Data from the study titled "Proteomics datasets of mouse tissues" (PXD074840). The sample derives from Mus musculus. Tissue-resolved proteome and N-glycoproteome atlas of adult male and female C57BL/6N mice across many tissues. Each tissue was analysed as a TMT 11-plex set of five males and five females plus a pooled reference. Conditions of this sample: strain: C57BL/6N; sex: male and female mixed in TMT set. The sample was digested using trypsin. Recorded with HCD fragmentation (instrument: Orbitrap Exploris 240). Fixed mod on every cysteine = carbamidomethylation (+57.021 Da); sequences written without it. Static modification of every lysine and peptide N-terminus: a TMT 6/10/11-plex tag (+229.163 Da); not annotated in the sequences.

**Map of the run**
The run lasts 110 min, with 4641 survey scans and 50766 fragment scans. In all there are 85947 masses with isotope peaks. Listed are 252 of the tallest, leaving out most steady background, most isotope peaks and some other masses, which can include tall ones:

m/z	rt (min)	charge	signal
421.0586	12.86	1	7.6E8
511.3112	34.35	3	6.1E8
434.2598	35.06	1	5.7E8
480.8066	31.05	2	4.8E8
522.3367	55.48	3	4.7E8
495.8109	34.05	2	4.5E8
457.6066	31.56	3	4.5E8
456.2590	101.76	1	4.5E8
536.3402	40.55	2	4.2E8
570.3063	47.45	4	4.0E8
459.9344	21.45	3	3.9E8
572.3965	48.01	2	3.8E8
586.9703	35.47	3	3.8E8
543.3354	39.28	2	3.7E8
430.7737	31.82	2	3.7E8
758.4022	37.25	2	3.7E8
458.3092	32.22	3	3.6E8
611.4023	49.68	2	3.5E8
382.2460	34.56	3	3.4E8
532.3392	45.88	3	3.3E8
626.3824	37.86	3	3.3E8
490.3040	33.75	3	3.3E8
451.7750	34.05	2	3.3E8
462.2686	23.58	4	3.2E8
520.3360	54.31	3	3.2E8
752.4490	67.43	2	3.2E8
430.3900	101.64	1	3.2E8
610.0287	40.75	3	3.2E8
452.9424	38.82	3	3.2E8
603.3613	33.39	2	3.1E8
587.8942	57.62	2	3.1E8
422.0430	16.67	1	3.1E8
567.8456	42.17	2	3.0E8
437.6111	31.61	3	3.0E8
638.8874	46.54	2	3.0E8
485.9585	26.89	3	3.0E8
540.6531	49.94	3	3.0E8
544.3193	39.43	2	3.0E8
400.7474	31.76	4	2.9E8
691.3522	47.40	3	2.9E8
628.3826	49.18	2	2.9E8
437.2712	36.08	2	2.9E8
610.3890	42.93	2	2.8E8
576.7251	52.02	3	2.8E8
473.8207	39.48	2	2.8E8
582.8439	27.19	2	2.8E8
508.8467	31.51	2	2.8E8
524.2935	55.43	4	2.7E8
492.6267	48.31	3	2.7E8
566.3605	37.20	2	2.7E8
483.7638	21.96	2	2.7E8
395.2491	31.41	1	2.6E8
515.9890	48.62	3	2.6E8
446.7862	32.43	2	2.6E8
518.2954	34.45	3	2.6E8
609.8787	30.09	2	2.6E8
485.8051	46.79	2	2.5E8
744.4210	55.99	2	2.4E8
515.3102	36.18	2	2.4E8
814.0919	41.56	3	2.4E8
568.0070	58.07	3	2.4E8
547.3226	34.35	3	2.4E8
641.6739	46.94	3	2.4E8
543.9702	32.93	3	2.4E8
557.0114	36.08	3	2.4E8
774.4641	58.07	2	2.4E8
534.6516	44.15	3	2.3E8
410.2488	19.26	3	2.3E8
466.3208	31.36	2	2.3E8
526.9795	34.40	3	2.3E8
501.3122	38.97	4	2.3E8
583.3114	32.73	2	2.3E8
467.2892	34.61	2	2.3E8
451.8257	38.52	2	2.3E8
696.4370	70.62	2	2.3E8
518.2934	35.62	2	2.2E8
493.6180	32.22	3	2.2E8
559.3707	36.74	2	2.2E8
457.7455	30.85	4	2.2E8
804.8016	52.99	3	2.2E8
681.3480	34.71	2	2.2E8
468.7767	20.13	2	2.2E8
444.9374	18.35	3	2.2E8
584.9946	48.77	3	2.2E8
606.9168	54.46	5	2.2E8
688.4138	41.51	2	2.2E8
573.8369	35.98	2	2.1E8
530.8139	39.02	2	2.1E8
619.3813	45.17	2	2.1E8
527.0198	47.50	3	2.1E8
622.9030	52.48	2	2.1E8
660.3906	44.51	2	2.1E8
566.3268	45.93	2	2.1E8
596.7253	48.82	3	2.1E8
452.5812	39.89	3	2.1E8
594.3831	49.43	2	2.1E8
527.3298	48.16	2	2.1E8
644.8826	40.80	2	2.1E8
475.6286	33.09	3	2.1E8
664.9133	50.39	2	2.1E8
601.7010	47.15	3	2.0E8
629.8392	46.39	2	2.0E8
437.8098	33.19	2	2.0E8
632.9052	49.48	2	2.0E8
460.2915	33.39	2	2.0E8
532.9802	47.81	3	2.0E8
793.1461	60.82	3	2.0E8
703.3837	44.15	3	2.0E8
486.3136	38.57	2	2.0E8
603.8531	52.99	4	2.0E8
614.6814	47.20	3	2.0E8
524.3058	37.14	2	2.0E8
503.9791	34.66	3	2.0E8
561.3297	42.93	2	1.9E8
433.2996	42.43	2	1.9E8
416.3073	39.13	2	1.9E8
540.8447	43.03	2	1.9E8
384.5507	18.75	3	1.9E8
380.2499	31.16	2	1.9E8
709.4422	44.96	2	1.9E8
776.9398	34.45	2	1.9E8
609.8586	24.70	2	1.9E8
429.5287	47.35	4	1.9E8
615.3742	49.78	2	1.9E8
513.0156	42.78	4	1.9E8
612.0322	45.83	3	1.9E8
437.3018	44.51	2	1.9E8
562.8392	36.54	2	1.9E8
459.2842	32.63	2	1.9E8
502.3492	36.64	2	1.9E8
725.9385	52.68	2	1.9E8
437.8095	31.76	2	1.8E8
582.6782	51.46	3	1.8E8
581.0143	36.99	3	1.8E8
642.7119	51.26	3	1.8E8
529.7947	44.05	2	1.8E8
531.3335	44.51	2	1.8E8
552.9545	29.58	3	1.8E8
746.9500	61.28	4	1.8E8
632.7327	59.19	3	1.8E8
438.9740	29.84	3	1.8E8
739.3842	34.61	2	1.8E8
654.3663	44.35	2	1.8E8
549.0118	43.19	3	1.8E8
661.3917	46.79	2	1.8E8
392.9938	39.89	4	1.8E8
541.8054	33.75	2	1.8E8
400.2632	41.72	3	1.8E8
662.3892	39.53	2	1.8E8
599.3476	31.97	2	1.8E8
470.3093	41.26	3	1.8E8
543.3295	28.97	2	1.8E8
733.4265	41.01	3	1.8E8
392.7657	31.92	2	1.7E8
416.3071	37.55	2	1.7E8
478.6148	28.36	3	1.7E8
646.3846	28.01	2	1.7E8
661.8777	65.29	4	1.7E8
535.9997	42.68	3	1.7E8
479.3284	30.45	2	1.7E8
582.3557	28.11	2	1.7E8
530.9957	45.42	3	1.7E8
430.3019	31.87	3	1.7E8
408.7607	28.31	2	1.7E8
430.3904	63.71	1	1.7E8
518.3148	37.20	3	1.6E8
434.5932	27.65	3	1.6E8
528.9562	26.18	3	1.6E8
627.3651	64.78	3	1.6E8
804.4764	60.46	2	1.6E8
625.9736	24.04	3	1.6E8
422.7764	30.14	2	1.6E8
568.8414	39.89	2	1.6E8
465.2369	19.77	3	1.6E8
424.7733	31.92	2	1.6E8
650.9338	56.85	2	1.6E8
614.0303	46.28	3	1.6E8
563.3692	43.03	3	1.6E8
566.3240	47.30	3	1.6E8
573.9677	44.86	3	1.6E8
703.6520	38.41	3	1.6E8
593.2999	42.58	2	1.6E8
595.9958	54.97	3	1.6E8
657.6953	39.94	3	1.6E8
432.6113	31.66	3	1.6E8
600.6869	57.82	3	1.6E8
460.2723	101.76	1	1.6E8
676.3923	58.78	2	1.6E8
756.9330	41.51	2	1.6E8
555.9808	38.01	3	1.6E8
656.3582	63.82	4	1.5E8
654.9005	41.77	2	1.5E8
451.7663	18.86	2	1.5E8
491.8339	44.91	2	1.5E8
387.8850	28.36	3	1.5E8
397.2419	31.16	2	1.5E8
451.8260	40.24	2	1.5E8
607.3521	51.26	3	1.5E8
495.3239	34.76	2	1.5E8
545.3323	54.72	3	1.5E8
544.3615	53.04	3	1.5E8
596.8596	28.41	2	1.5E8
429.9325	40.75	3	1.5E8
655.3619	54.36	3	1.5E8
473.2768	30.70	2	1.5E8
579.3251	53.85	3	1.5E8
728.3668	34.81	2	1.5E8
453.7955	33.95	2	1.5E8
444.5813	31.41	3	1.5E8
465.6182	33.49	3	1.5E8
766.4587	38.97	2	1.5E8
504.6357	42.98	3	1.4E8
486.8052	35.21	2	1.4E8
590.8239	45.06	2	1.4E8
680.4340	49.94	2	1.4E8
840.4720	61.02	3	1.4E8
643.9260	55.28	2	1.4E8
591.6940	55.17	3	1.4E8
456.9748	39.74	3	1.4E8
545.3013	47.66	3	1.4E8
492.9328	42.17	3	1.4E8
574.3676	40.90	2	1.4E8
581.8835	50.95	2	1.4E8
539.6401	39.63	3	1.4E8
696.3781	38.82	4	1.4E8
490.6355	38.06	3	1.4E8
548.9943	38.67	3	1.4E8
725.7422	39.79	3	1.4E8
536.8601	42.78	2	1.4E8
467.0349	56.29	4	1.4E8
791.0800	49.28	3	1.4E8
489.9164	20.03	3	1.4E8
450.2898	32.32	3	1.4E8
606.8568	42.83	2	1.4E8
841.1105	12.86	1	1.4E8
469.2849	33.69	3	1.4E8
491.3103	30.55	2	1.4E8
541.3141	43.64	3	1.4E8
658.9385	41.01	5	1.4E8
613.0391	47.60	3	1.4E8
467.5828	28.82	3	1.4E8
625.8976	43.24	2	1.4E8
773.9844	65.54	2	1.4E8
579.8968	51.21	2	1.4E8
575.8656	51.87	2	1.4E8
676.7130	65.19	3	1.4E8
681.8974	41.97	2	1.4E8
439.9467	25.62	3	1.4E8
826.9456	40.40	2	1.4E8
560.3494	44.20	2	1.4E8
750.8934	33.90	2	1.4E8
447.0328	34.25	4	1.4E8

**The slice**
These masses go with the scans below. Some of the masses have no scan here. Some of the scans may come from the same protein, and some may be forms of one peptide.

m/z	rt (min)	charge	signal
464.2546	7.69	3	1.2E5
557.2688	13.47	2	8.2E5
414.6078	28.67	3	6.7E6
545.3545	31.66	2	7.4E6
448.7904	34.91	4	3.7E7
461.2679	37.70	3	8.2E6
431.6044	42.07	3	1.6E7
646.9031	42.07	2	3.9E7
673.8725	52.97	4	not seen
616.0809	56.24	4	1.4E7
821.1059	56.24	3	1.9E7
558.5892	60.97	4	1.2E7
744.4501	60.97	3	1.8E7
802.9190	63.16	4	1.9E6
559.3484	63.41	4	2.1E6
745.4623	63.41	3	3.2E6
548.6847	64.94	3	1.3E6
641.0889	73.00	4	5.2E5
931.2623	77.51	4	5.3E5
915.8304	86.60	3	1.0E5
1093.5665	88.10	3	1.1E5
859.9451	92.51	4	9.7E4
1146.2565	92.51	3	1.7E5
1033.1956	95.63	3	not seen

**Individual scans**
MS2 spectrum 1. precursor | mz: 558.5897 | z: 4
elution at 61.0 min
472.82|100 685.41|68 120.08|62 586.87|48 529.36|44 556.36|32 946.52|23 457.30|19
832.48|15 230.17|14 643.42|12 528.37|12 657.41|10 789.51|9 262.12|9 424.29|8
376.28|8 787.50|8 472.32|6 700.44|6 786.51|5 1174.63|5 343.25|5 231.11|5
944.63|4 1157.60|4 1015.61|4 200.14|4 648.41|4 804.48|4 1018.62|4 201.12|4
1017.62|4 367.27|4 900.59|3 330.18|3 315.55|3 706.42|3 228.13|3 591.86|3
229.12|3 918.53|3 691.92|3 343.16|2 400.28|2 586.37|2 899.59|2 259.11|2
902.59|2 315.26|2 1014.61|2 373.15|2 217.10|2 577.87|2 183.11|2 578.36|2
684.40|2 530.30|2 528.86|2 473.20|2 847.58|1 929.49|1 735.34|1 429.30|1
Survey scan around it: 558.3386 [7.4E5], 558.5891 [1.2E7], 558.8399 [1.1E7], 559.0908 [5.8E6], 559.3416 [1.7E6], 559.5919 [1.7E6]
Ion assignments: 120.08: imm. F; 200.14: int(NI-CO); 201.12: int(VE-CO); 228.13: int(NI); 229.12: int(VE); 230.17: whole tag; 262.12: int(FN); 315.26: a1; 315.55: y4^3; 343.16: int(NID); 343.25: b1; 367.27: y2^2; 376.28: y1; 400.28: b2; 424.29: y3^2; 429.30: a3; 457.30: b3; 472.82: y4^2; 528.37: a4; 529.36: y5^2; 556.36: b4; 577.87: y6-H2O^2; 578.36: y6-NH3^2; 586.87: y6^2; 643.42: y7^2; 657.41: a5; 685.41: b5; 691.92: y8-NH3^2; 700.44: y8^2; 804.48: a6; 832.48: b6; 847.58: y3; 918.53: a7; 929.49: b7-NH3; 944.63: y4; 946.52: b7; 1157.60: b9-NH3; 1174.63: b9
Likeliest peptide: LGGVEFNIDLPNKK (99%)

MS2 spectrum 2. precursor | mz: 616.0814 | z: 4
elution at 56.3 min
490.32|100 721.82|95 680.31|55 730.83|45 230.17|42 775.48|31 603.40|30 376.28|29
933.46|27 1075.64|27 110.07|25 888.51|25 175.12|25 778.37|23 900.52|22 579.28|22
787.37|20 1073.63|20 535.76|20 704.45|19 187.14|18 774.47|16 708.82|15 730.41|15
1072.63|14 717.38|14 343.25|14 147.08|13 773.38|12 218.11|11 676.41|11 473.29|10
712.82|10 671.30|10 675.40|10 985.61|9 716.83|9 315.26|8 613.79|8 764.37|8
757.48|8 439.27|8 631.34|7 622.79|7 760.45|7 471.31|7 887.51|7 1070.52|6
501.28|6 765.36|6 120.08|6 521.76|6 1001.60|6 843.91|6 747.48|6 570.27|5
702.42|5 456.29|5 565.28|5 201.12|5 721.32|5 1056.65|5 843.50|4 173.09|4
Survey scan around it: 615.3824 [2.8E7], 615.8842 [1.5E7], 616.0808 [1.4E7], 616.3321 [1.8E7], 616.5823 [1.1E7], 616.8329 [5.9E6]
Ion assignments: 110.07: imm. H; 173.09: int(AT); 230.17: whole tag; 376.28: y1; 473.29: y2-NH3; 490.32: y2; 535.76: b7^2; 570.27: b8-H2O^2; 579.28: b8^2; 603.40: y3; 613.79: b9-H2O^2; 622.79: b9^2; 671.30: b10-H2O^2; 680.31: b10^2; 704.45: y4; 717.38: b4; 721.82: b11-H2O^2; 730.83: b11^2; 757.48: y5-H2O; 778.37: b12-H2O^2; 787.37: b12^2; 843.91: b13^2; 933.46: b6; 1070.52: b7
Likeliest peptide: VCIDSEHSSDTLLATLNK (99%)
Apparently also in the isolation window: IQFGVPLAR, 2+, precursor 615.38. Ions: 175.12: y1; 456.29: y4; 471.31: b2; 675.40: b4; 774.47: b5; 887.51: y8

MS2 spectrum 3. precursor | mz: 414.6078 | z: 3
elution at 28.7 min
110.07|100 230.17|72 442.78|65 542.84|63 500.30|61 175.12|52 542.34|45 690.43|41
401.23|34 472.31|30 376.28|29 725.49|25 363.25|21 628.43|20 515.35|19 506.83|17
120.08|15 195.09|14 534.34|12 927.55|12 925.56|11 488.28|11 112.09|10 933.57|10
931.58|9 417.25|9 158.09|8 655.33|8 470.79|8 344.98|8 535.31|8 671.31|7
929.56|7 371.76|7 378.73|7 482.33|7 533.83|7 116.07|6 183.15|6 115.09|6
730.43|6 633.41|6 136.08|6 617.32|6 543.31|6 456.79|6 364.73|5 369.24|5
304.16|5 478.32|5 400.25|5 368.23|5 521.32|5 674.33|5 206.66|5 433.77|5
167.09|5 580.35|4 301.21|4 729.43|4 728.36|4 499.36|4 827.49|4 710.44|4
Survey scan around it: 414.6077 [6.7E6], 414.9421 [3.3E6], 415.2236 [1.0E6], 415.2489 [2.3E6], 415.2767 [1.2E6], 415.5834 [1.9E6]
Ion assignments: 112.09: imm. R-NH3; 230.17: whole tag; 363.25: y4-NH3^2; 371.76: y4^2; 376.28: y1; 401.23: b3; 433.77: b7^2; 472.31: a4; 478.32: y7^2; 500.30: b4; 515.35: y2-NH3; 628.43: y3-NH3; 710.44: b6; 725.49: y4-NH3
Likeliest peptide: GGGVPLRK (99%)
Apparently also in the isolation window: RLQEALER, 3+, precursor 415.25. Ions: 175.12: y1; 304.16: y2; 417.25: y3; 488.28: y4; 499.36: b2; 617.32: y5; 827.49: b5

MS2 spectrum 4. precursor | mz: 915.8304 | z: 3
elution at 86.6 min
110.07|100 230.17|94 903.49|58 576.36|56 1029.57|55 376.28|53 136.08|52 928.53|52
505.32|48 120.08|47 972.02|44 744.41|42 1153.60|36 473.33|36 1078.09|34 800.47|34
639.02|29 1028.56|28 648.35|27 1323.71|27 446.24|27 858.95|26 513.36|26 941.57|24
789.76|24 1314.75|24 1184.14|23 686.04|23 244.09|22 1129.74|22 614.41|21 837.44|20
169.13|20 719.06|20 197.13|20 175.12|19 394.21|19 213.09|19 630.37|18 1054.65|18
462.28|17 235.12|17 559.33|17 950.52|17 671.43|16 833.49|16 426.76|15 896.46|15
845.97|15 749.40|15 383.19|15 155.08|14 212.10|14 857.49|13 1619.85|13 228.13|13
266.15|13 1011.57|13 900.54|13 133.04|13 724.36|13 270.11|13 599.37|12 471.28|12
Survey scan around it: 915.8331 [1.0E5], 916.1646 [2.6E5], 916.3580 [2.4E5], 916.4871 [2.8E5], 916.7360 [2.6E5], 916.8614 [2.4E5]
Ion assignments: 120.08: imm. F; 175.12: y1; 228.13: int(GLG); 230.17: whole tag; 266.15: int(PPA); 394.21: int(PPAQ); 513.36: b3; 614.41: b4; 671.43: b5; 749.40: y6; 800.47: b6; 858.95: y16^2; 896.46: y7; 900.54: a7; 928.53: b7; 1011.57: b8-H2O; 1029.57: b8; 1153.60: y10; 1323.71: y12; 1619.85: y15
Likeliest peptide: GLLTGEQTPPAQGLGSLFQAFVER (99%)

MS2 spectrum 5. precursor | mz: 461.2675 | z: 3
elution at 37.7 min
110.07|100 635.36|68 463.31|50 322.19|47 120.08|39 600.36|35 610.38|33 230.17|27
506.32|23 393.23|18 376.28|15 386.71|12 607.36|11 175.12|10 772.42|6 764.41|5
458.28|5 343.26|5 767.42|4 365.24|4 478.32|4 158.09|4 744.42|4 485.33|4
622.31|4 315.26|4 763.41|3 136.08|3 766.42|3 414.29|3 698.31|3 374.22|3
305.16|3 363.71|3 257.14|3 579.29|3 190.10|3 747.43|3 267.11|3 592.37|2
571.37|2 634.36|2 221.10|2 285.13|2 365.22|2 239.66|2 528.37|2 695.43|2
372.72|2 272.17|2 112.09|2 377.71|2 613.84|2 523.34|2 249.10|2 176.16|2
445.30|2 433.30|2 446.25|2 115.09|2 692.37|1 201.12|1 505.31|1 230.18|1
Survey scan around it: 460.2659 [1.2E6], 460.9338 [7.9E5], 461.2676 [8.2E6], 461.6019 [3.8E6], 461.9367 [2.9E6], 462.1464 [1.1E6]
Ion assignments: 110.07: imm. H; 120.08: imm. F; 136.08: imm. Y; 230.17: whole tag; 249.10: int(EH-H2O); 257.14: int(HF-CO); 267.11: int(EH); 285.13: int(HF); 365.22: y4-H2O^2; 365.24: a1; 374.22: y4^2; 376.28: y1; 377.71: b4-H2O^2; 386.71: b4^2; 393.23: b1; 445.30: y2-H2O; 463.31: y2; 478.32: a2; 506.32: b2; 592.37: y3-H2O; 607.36: a3; 610.38: y3; 635.36: b3; 744.42: a4; 747.43: y4; 772.42: b4
Likeliest peptide: YIEHFSK (99%)

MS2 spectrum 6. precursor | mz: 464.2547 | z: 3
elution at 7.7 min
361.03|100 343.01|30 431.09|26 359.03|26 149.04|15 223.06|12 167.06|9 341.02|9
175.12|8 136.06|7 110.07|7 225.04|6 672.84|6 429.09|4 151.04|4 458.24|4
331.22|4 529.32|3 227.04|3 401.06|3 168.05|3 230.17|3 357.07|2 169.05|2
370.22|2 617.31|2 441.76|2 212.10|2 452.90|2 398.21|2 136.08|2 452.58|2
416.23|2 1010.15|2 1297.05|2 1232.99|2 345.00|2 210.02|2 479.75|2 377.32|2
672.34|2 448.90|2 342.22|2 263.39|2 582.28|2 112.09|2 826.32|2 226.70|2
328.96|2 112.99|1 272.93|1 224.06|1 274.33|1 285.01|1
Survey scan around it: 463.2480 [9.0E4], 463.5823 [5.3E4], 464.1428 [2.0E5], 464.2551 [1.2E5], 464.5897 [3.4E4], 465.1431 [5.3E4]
Ion assignments: 110.07: imm. H; 112.09: imm. R-NH3; 175.12: y1; 230.17: whole tag; 331.22: y2; 398.21: b5^2; 416.23: b2; 479.75: y7-NH3^2; 529.32: b3
Likeliest peptide: GELHEQHRR (70%)

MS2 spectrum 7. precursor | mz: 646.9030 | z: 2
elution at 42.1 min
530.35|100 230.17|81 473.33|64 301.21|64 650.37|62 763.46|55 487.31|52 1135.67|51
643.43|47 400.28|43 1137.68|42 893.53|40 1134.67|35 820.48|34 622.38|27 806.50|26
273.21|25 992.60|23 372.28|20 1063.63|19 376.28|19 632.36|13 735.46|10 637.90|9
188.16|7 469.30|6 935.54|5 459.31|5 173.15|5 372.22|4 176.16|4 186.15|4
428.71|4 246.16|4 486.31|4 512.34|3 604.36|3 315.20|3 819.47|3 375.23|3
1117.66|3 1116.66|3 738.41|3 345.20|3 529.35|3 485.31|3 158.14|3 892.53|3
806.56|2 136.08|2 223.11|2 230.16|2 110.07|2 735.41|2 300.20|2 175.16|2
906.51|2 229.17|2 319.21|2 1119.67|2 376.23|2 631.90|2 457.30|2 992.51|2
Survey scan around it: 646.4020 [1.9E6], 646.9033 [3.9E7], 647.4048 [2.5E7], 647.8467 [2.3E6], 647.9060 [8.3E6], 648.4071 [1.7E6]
Ion assignments: 136.08: imm. Y; 230.17: whole tag; 273.21: a1; 301.21: b1; 372.28: a2; 376.28: y1; 400.28: b2; 459.31: a3; 469.30: b3-H2O; 473.33: y2; 487.31: b3; 512.34: y3-H2O; 530.35: y3; 622.38: a4; 632.36: b4-H2O; 637.90: parent-H2O^2; 643.43: y4; 650.37: b4; 735.46: a5; 763.46: b5; 806.50: y5; 820.48: b6; 893.53: y6; 992.60: y7
Likeliest peptide: AVSYLGPK (99%)

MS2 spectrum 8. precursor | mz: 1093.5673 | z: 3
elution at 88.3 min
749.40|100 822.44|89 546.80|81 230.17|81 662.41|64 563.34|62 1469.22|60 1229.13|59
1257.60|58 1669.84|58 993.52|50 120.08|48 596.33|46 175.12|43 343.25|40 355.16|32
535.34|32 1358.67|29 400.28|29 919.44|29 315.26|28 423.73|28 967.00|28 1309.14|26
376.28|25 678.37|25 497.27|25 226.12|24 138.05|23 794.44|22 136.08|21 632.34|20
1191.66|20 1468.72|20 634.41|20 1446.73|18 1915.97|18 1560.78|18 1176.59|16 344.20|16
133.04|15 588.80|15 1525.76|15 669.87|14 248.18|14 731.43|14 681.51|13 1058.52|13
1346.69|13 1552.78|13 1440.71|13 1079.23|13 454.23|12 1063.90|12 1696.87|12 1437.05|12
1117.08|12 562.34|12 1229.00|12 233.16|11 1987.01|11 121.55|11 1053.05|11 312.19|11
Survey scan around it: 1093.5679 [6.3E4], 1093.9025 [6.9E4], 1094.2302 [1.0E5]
Ion assignments: 120.08: imm. F; 133.04: imm. C(cam); 136.08: imm. Y; 175.12: y1; 226.12: int(PQ); 230.17: whole tag; 315.26: a1; 343.25: b1; 355.16: int(PQE); 400.28: b2; 454.23: int(PQEV); 535.34: a3; 563.34: b3; 634.41: a4; 662.41: b4; 794.44: a5; 822.44: b5; 919.44: y7; 967.00: y15^2; 1058.52: y8-NH3; 1176.59: b8; 1229.13: y20^2; 1309.14: y21^2; 1346.69: b10; 1358.67: y22^2; 1446.73: y11-NH3; 1468.72: y24^2; 1469.22: y24^2 isotope; 1552.78: b24^2; 1915.97: y15-NH3; 1987.01: y16-NH3
Likeliest peptide: LGYVCPQEVAPMLQQFIRPWCTSLR (90%)

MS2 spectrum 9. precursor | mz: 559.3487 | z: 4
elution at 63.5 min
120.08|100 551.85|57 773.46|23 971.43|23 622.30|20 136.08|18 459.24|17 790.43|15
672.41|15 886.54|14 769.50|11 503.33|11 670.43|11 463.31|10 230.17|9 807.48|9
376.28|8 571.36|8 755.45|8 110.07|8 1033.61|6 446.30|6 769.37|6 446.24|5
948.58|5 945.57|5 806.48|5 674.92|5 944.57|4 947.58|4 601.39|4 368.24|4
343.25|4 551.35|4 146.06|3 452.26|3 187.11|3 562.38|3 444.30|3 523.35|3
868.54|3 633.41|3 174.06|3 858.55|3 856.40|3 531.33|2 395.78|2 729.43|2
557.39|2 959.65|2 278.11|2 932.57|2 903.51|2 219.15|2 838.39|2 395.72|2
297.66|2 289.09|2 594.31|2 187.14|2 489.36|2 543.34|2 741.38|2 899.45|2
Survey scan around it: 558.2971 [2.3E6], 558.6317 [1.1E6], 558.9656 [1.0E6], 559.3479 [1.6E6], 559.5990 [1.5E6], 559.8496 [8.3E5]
Ion assignments: 120.08: imm. F; 230.17: whole tag; 343.25: b1; 368.24: y6^3; 376.28: y1; 395.78: y3^2; 444.30: b2; 446.30: y4^2; 503.33: y5^2; 543.34: y6-NH3^2; 551.85: y6^2; 557.39: b3; 601.39: y7^2; 672.41: b4; 674.92: y8^2; 755.45: b5-H2O; 773.46: b5; 858.55: a6; 868.54: b6-H2O; 886.54: b6; 1033.61: b7
Likeliest peptide: LTLDTIFVPNTGKK (99%)
Apparently also in the isolation window: DFLAGGIAAAVSK, 3+, precursor 560.00. Ions: 463.31: y2; 562.38: y3; 633.41: y4; 790.43: b6; 903.51: b7

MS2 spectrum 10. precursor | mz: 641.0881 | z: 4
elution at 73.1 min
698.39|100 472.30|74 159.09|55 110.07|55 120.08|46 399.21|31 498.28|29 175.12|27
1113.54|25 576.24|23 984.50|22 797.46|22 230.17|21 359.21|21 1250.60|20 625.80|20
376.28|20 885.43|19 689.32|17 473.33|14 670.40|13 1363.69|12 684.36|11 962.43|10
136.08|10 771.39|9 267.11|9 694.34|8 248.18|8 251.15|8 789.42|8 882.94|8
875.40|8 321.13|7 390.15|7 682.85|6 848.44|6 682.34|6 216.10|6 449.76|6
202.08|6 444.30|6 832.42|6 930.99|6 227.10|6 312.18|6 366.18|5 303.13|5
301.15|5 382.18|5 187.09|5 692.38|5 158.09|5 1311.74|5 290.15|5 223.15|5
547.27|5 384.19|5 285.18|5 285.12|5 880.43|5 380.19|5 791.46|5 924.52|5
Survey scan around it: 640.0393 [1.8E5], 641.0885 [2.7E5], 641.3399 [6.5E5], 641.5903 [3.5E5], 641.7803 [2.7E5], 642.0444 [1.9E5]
Ion assignments: 110.07: imm. H; 158.09: y1-NH3; 159.09: imm. W; 175.12: y1; 202.08: int(NS); 216.10: int(TN); 223.15: int(LH-CO); 227.10: int(PE); 230.17: whole tag; 251.15: int(LH); 267.11: int(HE); 285.12: int(TNS-H2O); 301.15: int(NSV); 303.13: int(TNS); 312.18: y2; 359.21: b1; 366.18: int(HEV); 380.19: int(LHE); 382.18: y3-NH3; 399.21: y3; 444.30: a2; 472.30: b2; 498.28: y4; 625.80: y10^2; 670.40: a4; 682.34: y11^2; 682.85: y11^2 isotope; 684.36: y5; 698.39: b4; 771.39: y6; 789.42: b12^2; 797.46: b5; 832.42: y14^2; 882.94: y15^2; 885.43: y7; 984.50: y8; 1113.54: y9; 1250.60: y10; 1311.74: b10; 1363.69: y11
Likeliest peptide: ELPEVTNSVLHEVNSWVSHR (99%)

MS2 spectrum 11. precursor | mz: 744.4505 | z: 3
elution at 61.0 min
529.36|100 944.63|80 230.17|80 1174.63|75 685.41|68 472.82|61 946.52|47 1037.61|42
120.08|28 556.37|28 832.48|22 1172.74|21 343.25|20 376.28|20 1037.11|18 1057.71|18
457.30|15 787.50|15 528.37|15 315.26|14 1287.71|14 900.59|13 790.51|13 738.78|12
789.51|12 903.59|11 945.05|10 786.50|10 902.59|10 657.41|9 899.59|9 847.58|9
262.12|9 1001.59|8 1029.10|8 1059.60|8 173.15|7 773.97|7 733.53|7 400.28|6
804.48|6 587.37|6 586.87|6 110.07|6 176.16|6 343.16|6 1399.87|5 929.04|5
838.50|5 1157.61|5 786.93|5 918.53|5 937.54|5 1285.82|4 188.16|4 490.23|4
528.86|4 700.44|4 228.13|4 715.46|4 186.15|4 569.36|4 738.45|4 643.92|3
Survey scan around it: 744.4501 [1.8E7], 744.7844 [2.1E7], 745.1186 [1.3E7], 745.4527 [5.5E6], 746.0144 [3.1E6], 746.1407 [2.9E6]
The same neutral mass as scan 1, at another charge and at about the same time. Shared peaks include that scan's b9, y1, y3, y4, y4^2, y5^2, y6^2 and y8^2.
Ion assignments: 120.08: imm. F; 228.13: int(NI); 230.17: whole tag; 262.12: int(FN); 315.26: a1; 343.16: int(NID); 343.25: b1; 376.28: y1; 400.28: b2; 457.30: b3; 472.82: y4^2; 490.23: int(VEFN); 528.37: a4; 529.36: y5^2; 556.37: b4; 569.36: int(PNK); 586.87: y6^2; 587.37: y6^2 isotope; 657.41: a5; 685.41: b5; 700.44: y8^2; 733.53: y2; 738.45: parent-H2O^3; 738.78: parent-NH3^3; 773.97: y9^2; 804.48: a6; 832.48: b6; 838.50: y10^2; 847.58: y3; 918.53: a7; 944.63: y4; 945.05: y13^2; 946.52: b7; 1057.71: y5; 1059.60: b8; 1157.61: b9-NH3; 1172.74: y6; 1174.63: b9; 1285.82: y7; 1287.71: b10; 1399.87: y8
Likeliest peptide: LGGVEFNIDLPNKK (99%)

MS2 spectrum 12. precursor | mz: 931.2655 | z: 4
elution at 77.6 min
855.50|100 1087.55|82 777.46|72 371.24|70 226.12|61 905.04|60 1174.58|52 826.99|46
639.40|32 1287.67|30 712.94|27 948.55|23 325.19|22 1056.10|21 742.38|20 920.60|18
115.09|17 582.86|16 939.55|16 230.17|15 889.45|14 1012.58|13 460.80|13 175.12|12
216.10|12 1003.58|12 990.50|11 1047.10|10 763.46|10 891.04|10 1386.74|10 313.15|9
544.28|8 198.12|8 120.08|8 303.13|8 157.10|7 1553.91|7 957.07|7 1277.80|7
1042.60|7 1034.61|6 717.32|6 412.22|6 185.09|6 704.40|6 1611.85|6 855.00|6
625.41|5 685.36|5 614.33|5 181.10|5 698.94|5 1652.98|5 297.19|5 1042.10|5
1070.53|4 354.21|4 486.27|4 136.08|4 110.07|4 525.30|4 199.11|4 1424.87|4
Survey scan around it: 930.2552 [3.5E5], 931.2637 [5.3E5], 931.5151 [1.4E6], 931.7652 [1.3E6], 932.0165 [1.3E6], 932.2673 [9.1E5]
Ion assignments: 120.08: imm. F; 157.10: int(VG); 175.12: y1; 181.10: int(PT-H2O); 185.09: int(SP); 198.12: int(PQ-CO); 199.11: int(PT); 216.10: int(SQ); 226.12: int(PQ); 230.17: whole tag; 303.13: int(SQS); 313.15: int(QSP); 325.19: int(PQV); 354.21: y3-NH3; 371.24: y3; 412.22: int(SPQV); 460.80: b4^2; 486.27: y4; 525.30: int(PQVLS); 544.28: y10^2; 582.86: b6^2; 614.33: y5; 639.40: b7^2; 685.36: y6; 712.94: b8^2; 742.38: y7; 777.46: b9^2; 826.99: b10^2; 855.50: b11^2; 889.45: y8; 905.04: b12^2; 920.60: b4; 939.55: b13-H2O^2; 948.55: b13^2; 990.50: y9; 1003.58: b14-H2O^2; 1012.58: b14^2; 1047.10: b15-H2O^2; 1056.10: b15^2; 1070.53: y10-NH3; 1087.55: y10; 1174.58: y11; 1277.80: b7; 1287.67: y12; 1386.74: y13; 1424.87: b8; 1553.91: b9; 1611.85: y15; 1652.98: b10
Likeliest peptide: SVFKPFIFEVGVSQSPQVLSPTFGAQDPVR (99%)

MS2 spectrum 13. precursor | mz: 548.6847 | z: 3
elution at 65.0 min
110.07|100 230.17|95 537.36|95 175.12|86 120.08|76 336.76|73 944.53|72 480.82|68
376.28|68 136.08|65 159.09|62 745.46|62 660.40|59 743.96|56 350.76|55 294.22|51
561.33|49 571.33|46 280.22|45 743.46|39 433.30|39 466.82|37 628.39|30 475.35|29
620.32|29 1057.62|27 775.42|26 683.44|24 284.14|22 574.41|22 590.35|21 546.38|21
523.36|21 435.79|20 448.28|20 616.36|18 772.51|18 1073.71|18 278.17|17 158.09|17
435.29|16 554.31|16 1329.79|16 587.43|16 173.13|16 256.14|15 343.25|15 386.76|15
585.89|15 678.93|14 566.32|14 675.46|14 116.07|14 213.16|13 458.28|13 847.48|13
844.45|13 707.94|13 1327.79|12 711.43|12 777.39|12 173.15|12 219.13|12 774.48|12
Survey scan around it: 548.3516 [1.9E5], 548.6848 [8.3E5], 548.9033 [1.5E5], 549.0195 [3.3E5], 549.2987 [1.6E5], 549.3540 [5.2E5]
Ion assignments: 136.08: imm. Y; 158.09: y1-NH3; 159.09: imm. W; 175.12: y1; 230.17: whole tag; 294.22: b1^2; 350.76: b2^2; 480.82: b4^2; 537.36: b5^2; 554.31: y4-NH3; 571.33: y4; 585.89: b6^2; 587.43: b1; 678.93: b7^2; 847.48: y6; 944.53: y7; 1057.62: y8; 1073.71: b5
Likeliest peptide: KLPYLPWIR (99%)

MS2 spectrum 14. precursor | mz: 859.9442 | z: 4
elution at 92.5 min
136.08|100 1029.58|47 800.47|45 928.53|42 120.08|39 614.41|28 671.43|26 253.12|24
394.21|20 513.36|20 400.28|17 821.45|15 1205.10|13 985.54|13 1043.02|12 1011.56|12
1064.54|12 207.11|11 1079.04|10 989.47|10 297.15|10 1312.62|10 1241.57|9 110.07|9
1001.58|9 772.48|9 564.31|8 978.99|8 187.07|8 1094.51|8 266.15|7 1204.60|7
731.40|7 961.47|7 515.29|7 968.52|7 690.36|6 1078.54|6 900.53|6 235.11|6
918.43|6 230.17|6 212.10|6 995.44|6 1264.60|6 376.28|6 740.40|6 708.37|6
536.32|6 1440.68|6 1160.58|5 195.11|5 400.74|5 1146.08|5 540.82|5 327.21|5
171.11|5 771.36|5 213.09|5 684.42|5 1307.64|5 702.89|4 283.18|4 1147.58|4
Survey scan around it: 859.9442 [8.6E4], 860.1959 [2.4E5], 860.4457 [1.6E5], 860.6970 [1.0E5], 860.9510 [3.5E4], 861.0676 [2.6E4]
Against scan 4, the neutral mass is about 691.28 Da heavier. The peaks in common include that scan's b3, b4, b5, b6, b7 and b8. Moved by the same mass, divided by the ion's charge: scan 4's y6 to 1440.68 (y12 here), y16^2 to 1204.60 (y22^2 here).
Ion assignments: 120.08: imm. F; 136.08: imm. Y; 171.11: int(GL); 187.07: int(GE); 195.11: int(PP); 230.17: whole tag; 235.11: y2-H2O; 253.12: y2; 266.15: int(PPA); 297.15: int(PAQ); 394.21: int(PPAQ); 400.28: b2; 513.36: b3; 564.31: int(PPAQGL); 614.41: b4; 671.43: b5; 772.48: a6; 800.47: b6; 900.53: a7; 928.53: b7; 995.44: y8; 1001.58: a8; 1011.56: b8-H2O; 1029.58: b8; 1094.51: y9; 1204.60: y22^2; 1205.10: y22^2 isotope; 1241.57: y10; 1312.62: y11; 1440.68: y12
Likeliest peptide: GLLTGEQTPPAQGLGSLFQAFVEREEQAYA (90%)

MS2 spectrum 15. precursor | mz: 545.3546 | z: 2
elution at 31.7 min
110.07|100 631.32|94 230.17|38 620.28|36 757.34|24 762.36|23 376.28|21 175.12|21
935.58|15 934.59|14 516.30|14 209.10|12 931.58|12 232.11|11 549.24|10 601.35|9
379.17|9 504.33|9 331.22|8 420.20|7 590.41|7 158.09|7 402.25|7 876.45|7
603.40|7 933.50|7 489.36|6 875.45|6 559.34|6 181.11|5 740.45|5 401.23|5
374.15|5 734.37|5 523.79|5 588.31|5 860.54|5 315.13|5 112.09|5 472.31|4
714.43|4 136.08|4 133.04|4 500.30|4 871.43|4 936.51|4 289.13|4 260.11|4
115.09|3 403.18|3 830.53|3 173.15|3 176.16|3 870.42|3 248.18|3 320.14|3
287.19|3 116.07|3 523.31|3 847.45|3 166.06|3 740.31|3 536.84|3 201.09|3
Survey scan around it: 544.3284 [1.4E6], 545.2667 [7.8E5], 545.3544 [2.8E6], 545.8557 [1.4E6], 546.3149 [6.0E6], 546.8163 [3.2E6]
Ion assignments: 230.17: whole tag; 331.22: b1; 376.28: y1; 402.25: b2; 489.36: y2; 536.84: parent-NH3^2; 601.35: b5; 714.43: b6
Likeliest peptide: TAAGAIK (40%)
Apparently also in the isolation window: TANDMIHAENMR, 3+, precursor 544.60. Ions: 175.12: y1; 420.20: y3; 516.30: b3; 549.24: y4; 620.28: y5; 631.32: b4; 757.34: y6; 762.36: b5; 870.42: y7; 875.45: b6

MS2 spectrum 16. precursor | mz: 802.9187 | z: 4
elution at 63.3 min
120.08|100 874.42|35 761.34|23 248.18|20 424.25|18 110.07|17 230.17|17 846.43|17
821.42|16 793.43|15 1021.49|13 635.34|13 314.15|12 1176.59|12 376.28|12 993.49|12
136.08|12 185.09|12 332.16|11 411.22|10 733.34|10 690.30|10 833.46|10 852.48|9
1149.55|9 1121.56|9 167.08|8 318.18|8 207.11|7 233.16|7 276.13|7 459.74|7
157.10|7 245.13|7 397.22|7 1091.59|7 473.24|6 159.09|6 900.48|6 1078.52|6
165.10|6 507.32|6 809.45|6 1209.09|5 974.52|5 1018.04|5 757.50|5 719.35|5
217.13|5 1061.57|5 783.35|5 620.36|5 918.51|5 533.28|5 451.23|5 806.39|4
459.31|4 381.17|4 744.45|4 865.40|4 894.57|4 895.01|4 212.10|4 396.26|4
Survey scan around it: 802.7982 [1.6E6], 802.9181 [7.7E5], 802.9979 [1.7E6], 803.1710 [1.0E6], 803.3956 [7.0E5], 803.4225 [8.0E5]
Ion assignments: 110.07: imm. H; 136.08: imm. Y; 230.17: whole tag; 376.28: y1; 806.39: b13^2; 852.48: b6; 900.48: y12^2; 1121.56: y16-H2O^2
Likeliest peptide: HIGSIDPNCSVSDVVKDAYDMAK (60%)

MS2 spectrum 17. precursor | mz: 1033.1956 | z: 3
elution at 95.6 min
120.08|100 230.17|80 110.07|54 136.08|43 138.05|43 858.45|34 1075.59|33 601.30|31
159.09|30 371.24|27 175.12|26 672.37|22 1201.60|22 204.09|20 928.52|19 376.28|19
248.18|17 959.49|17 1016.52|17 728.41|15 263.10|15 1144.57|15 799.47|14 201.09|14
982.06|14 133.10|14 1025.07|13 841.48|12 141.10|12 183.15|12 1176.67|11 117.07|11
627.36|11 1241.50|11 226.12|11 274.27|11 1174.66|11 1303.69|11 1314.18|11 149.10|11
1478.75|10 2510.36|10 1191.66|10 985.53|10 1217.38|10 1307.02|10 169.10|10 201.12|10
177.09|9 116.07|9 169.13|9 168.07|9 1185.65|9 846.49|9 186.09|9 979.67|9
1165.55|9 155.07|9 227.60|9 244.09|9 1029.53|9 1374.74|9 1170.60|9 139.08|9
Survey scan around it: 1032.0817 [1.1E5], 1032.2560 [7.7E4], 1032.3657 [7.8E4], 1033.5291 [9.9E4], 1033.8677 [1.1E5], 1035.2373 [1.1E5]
Ion assignments: 120.08: imm. F; 159.09: imm. W; 175.12: y1; 230.17: whole tag; 371.24: y3; 627.36: y5; 672.37: b4; 728.41: y6; 841.48: y7; 858.45: b5; 928.52: y8; 959.49: b6; 1016.52: b7; 1075.59: y9; 1144.57: b8; 1174.66: y10; 1201.60: b9; 1303.69: y11; 1374.74: y12
Likeliest peptide: AQGWWTGQGLFDFAEVFSLTQQPVR (99%)

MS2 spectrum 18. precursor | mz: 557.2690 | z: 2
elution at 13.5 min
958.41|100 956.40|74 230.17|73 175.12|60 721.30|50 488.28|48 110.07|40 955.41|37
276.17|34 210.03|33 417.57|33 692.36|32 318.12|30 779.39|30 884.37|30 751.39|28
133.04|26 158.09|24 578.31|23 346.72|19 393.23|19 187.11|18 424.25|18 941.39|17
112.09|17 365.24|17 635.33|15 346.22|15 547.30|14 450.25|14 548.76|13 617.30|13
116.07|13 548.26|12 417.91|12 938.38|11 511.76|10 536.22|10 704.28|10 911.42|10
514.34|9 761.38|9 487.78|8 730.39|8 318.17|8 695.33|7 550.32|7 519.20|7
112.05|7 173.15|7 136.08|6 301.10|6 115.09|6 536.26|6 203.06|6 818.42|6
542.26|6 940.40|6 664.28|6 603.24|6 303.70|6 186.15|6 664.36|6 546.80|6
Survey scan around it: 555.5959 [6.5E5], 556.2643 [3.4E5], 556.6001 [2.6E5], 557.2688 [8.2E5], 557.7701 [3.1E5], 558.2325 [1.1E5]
Ion assignments: 112.09: imm. R-NH3; 133.04: imm. C(cam); 136.08: imm. Y; 158.09: y1-NH3; 175.12: y1; 230.17: whole tag; 318.12: y2-NH3; 365.24: a1; 393.23: b1; 450.25: b2; 519.20: y5-NH3; 536.22: y5; 548.26: parent-H2O^2; 548.76: parent-NH3^2; 550.32: a3; 578.31: b3; 635.33: b4; 664.28: y6; 664.36: a5; 692.36: b5; 704.28: y7-NH3; 721.30: y7; 751.39: a6; 761.38: b6-H2O; 779.39: b6
Likeliest peptide: YGQGGSCR (99%)

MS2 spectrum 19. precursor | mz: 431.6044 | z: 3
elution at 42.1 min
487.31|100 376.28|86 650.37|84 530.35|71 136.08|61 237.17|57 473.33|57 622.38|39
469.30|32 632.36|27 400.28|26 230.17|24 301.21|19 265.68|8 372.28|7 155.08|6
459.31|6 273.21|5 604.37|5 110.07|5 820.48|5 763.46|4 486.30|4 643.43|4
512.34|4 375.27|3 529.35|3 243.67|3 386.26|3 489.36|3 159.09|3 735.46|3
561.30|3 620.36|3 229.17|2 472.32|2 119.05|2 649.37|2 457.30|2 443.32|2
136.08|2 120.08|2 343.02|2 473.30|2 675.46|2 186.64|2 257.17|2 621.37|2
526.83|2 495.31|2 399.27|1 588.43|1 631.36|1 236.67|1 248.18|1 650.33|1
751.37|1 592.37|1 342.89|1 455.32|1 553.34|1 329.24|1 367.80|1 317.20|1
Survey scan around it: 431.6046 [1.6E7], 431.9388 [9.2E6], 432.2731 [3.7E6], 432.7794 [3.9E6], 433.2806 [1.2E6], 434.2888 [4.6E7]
Same neutral mass as scan 7, at another charge and at about the same time. Shared peaks include that scan's b3, b4, b5, b6, y1, y2, y3 and y4.
Ion assignments: 136.08: imm. Y; 155.08: int(GP); 230.17: whole tag; 237.17: y2^2; 257.17: y3-NH3^2; 265.68: y3^2; 273.21: a1; 301.21: b1; 372.28: a2; 376.28: y1; 400.28: b2; 455.32: y2-H2O; 459.31: a3; 469.30: b3-H2O; 473.33: y2; 487.31: b3; 512.34: y3-H2O; 530.35: y3; 622.38: a4; 632.36: b4-H2O; 643.43: y4; 650.37: b4; 735.46: a5; 763.46: b5; 820.48: b6
Likeliest peptide: AVSYLGPK (99%)

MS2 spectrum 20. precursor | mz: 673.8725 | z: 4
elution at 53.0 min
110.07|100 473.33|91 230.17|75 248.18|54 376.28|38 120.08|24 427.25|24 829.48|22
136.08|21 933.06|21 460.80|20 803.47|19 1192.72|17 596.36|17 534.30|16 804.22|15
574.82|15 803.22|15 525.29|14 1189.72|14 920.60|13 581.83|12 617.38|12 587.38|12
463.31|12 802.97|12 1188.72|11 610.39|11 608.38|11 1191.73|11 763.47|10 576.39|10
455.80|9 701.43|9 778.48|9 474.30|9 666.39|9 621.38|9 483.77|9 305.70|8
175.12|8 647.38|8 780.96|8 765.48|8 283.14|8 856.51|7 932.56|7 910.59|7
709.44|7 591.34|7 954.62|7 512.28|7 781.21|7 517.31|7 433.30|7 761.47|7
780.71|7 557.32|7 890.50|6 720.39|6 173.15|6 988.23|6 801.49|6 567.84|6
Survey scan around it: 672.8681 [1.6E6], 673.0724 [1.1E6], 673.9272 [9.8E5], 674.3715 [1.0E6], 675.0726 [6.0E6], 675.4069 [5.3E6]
Ion assignments: 110.07: imm. H; 120.08: imm. F; 230.17: whole tag; 305.70: y3^2; 376.28: y1; 473.33: y2; 474.30: b2; 483.77: b6^2; 525.29: b7-H2O^2; 534.30: b7^2; 581.83: b8-H2O^2; 587.38: b3; 610.39: y3; 647.38: b9^2; 701.43: b4; 778.48: y5; 801.49: a5; 829.48: b5
Likeliest peptide: MLINQHTLIFDGSTNPAHPK (99%)

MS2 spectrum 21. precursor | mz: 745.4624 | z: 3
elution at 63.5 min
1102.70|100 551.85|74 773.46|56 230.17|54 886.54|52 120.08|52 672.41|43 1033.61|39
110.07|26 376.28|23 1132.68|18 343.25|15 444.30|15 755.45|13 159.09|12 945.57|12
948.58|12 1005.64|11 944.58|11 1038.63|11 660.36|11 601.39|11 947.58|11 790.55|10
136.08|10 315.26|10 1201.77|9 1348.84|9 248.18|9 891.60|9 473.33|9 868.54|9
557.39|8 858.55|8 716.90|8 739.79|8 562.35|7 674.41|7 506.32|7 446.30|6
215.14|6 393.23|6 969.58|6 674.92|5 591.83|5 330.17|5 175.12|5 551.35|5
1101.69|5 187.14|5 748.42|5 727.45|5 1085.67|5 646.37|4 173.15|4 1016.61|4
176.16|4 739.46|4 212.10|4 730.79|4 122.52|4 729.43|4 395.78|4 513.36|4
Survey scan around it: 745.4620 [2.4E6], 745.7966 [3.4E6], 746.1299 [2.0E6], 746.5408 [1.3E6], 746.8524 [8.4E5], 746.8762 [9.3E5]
The same neutral mass as scan 9, at another charge and at about the same time. Recurring here: that scan's b6, b7, y1, y3^2, y4^2, y6^2, y7^2 and y8^2.
Ion assignments: 120.08: imm. F; 187.14: int(TL-CO); 212.10: int(PN); 215.14: int(TL); 230.17: whole tag; 315.26: a1; 330.17: int(TLD); 343.25: b1; 376.28: y1; 395.78: y3^2; 444.30: b2; 446.30: y4^2; 551.85: y6^2; 557.39: b3; 601.39: y7^2; 672.41: b4; 674.92: y8^2; 739.46: parent-H2O^3; 739.79: parent-NH3^3; 755.45: b5-H2O; 773.46: b5; 790.55: y3; 858.55: a6; 868.54: b6-H2O; 886.54: b6; 891.60: y4; 1005.64: y5; 1033.61: b7; 1085.67: y6-NH3; 1102.70: y6; 1132.68: b8; 1201.77: y7; 1348.84: y8
Likeliest peptide: LTLDTIFVPNTGKK (99%)

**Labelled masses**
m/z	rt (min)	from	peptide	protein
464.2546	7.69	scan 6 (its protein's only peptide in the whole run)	GELHEQHRR (uncertain)	Dock8, if the peptide is right (rests on one peptide)
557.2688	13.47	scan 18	YGQGGSCR	Scrn2
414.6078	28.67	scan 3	GGGVPLRK	Pdk2 (or a close relative)
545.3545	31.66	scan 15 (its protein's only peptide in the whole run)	TAAGAIK (only a guess)	Slc12a5, if the peptide is right (rests on one peptide)
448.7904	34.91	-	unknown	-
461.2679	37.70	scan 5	YIEHFSK	Pdk2
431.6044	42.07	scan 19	AVSYLGPK	Atox1
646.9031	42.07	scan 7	AVSYLGPK	Atox1
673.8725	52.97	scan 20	MLINQHTLIFDGSTNPAHPK	Pdk2
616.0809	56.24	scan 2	VCIDSEHSSDTLLATLNK	Atox1
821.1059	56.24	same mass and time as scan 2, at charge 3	VCIDSEHSSDTLLATLNK	Atox1
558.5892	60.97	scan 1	LGGVEFNIDLPNKK	Atox1
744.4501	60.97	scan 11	LGGVEFNIDLPNKK	Atox1
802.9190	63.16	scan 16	HIGSIDPNCSVSDVVKDAYDMAK (uncertain)	Pdk2, if the peptide is right
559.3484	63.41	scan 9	LTLDTIFVPNTGKK	Vdac3
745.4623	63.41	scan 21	LTLDTIFVPNTGKK	Vdac3
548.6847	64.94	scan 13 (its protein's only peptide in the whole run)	KLPYLPWIR	Clcnka (or a close relative) (rests on one peptide)
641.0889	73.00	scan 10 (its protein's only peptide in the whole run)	ELPEVTNSVLHEVNSWVSHR	Mgll (rests on one peptide)
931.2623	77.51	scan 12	SVFKPFIFEVGVSQSPQVLSPTFGAQDPVR	Scrn2
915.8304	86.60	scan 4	GLLTGEQTPPAQGLGSLFQAFVER	Scrn2
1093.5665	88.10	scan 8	LGYVCPQEVAPMLQQFIRPWCTSLR	Tnpo1 (or a close relative)
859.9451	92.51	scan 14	GLLTGEQTPPAQGLGSLFQAFVEREEQAYA	Scrn2
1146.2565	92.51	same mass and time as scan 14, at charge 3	GLLTGEQTPPAQGLGSLFQAFVEREEQAYA	Scrn2
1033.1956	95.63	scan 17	AQGWWTGQGLFDFAEVFSLTQQPVR	Scrn2

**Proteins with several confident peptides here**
- Scans 1, 2, 7, 11 and 19: 3 peptides of Copper transport protein ATOX1 (Atox1, O08997). These scans cover residues 26-57 and 61-68 of its 68 residues.
- Scans 3, 5 and 20: 3 peptides of [Pyruvate dehydrogenase (acetyl-transferring)] kinase isozyme 2, mitochondrial (Pdk2, Q9JK42). These scans cover residues 19-25, 167-186 and 292-299 of its 407 residues. 1 of the peptides could also come from a close relative. Scan 16 may belong here too.
- Scans 4, 12, 14, 17 and 18: 5 peptides of Secernin-2 (Scrn2, Q8VCA8). These scans cover residues 142-149, 214-238, 314-343 and 396-425 of its 425 residues.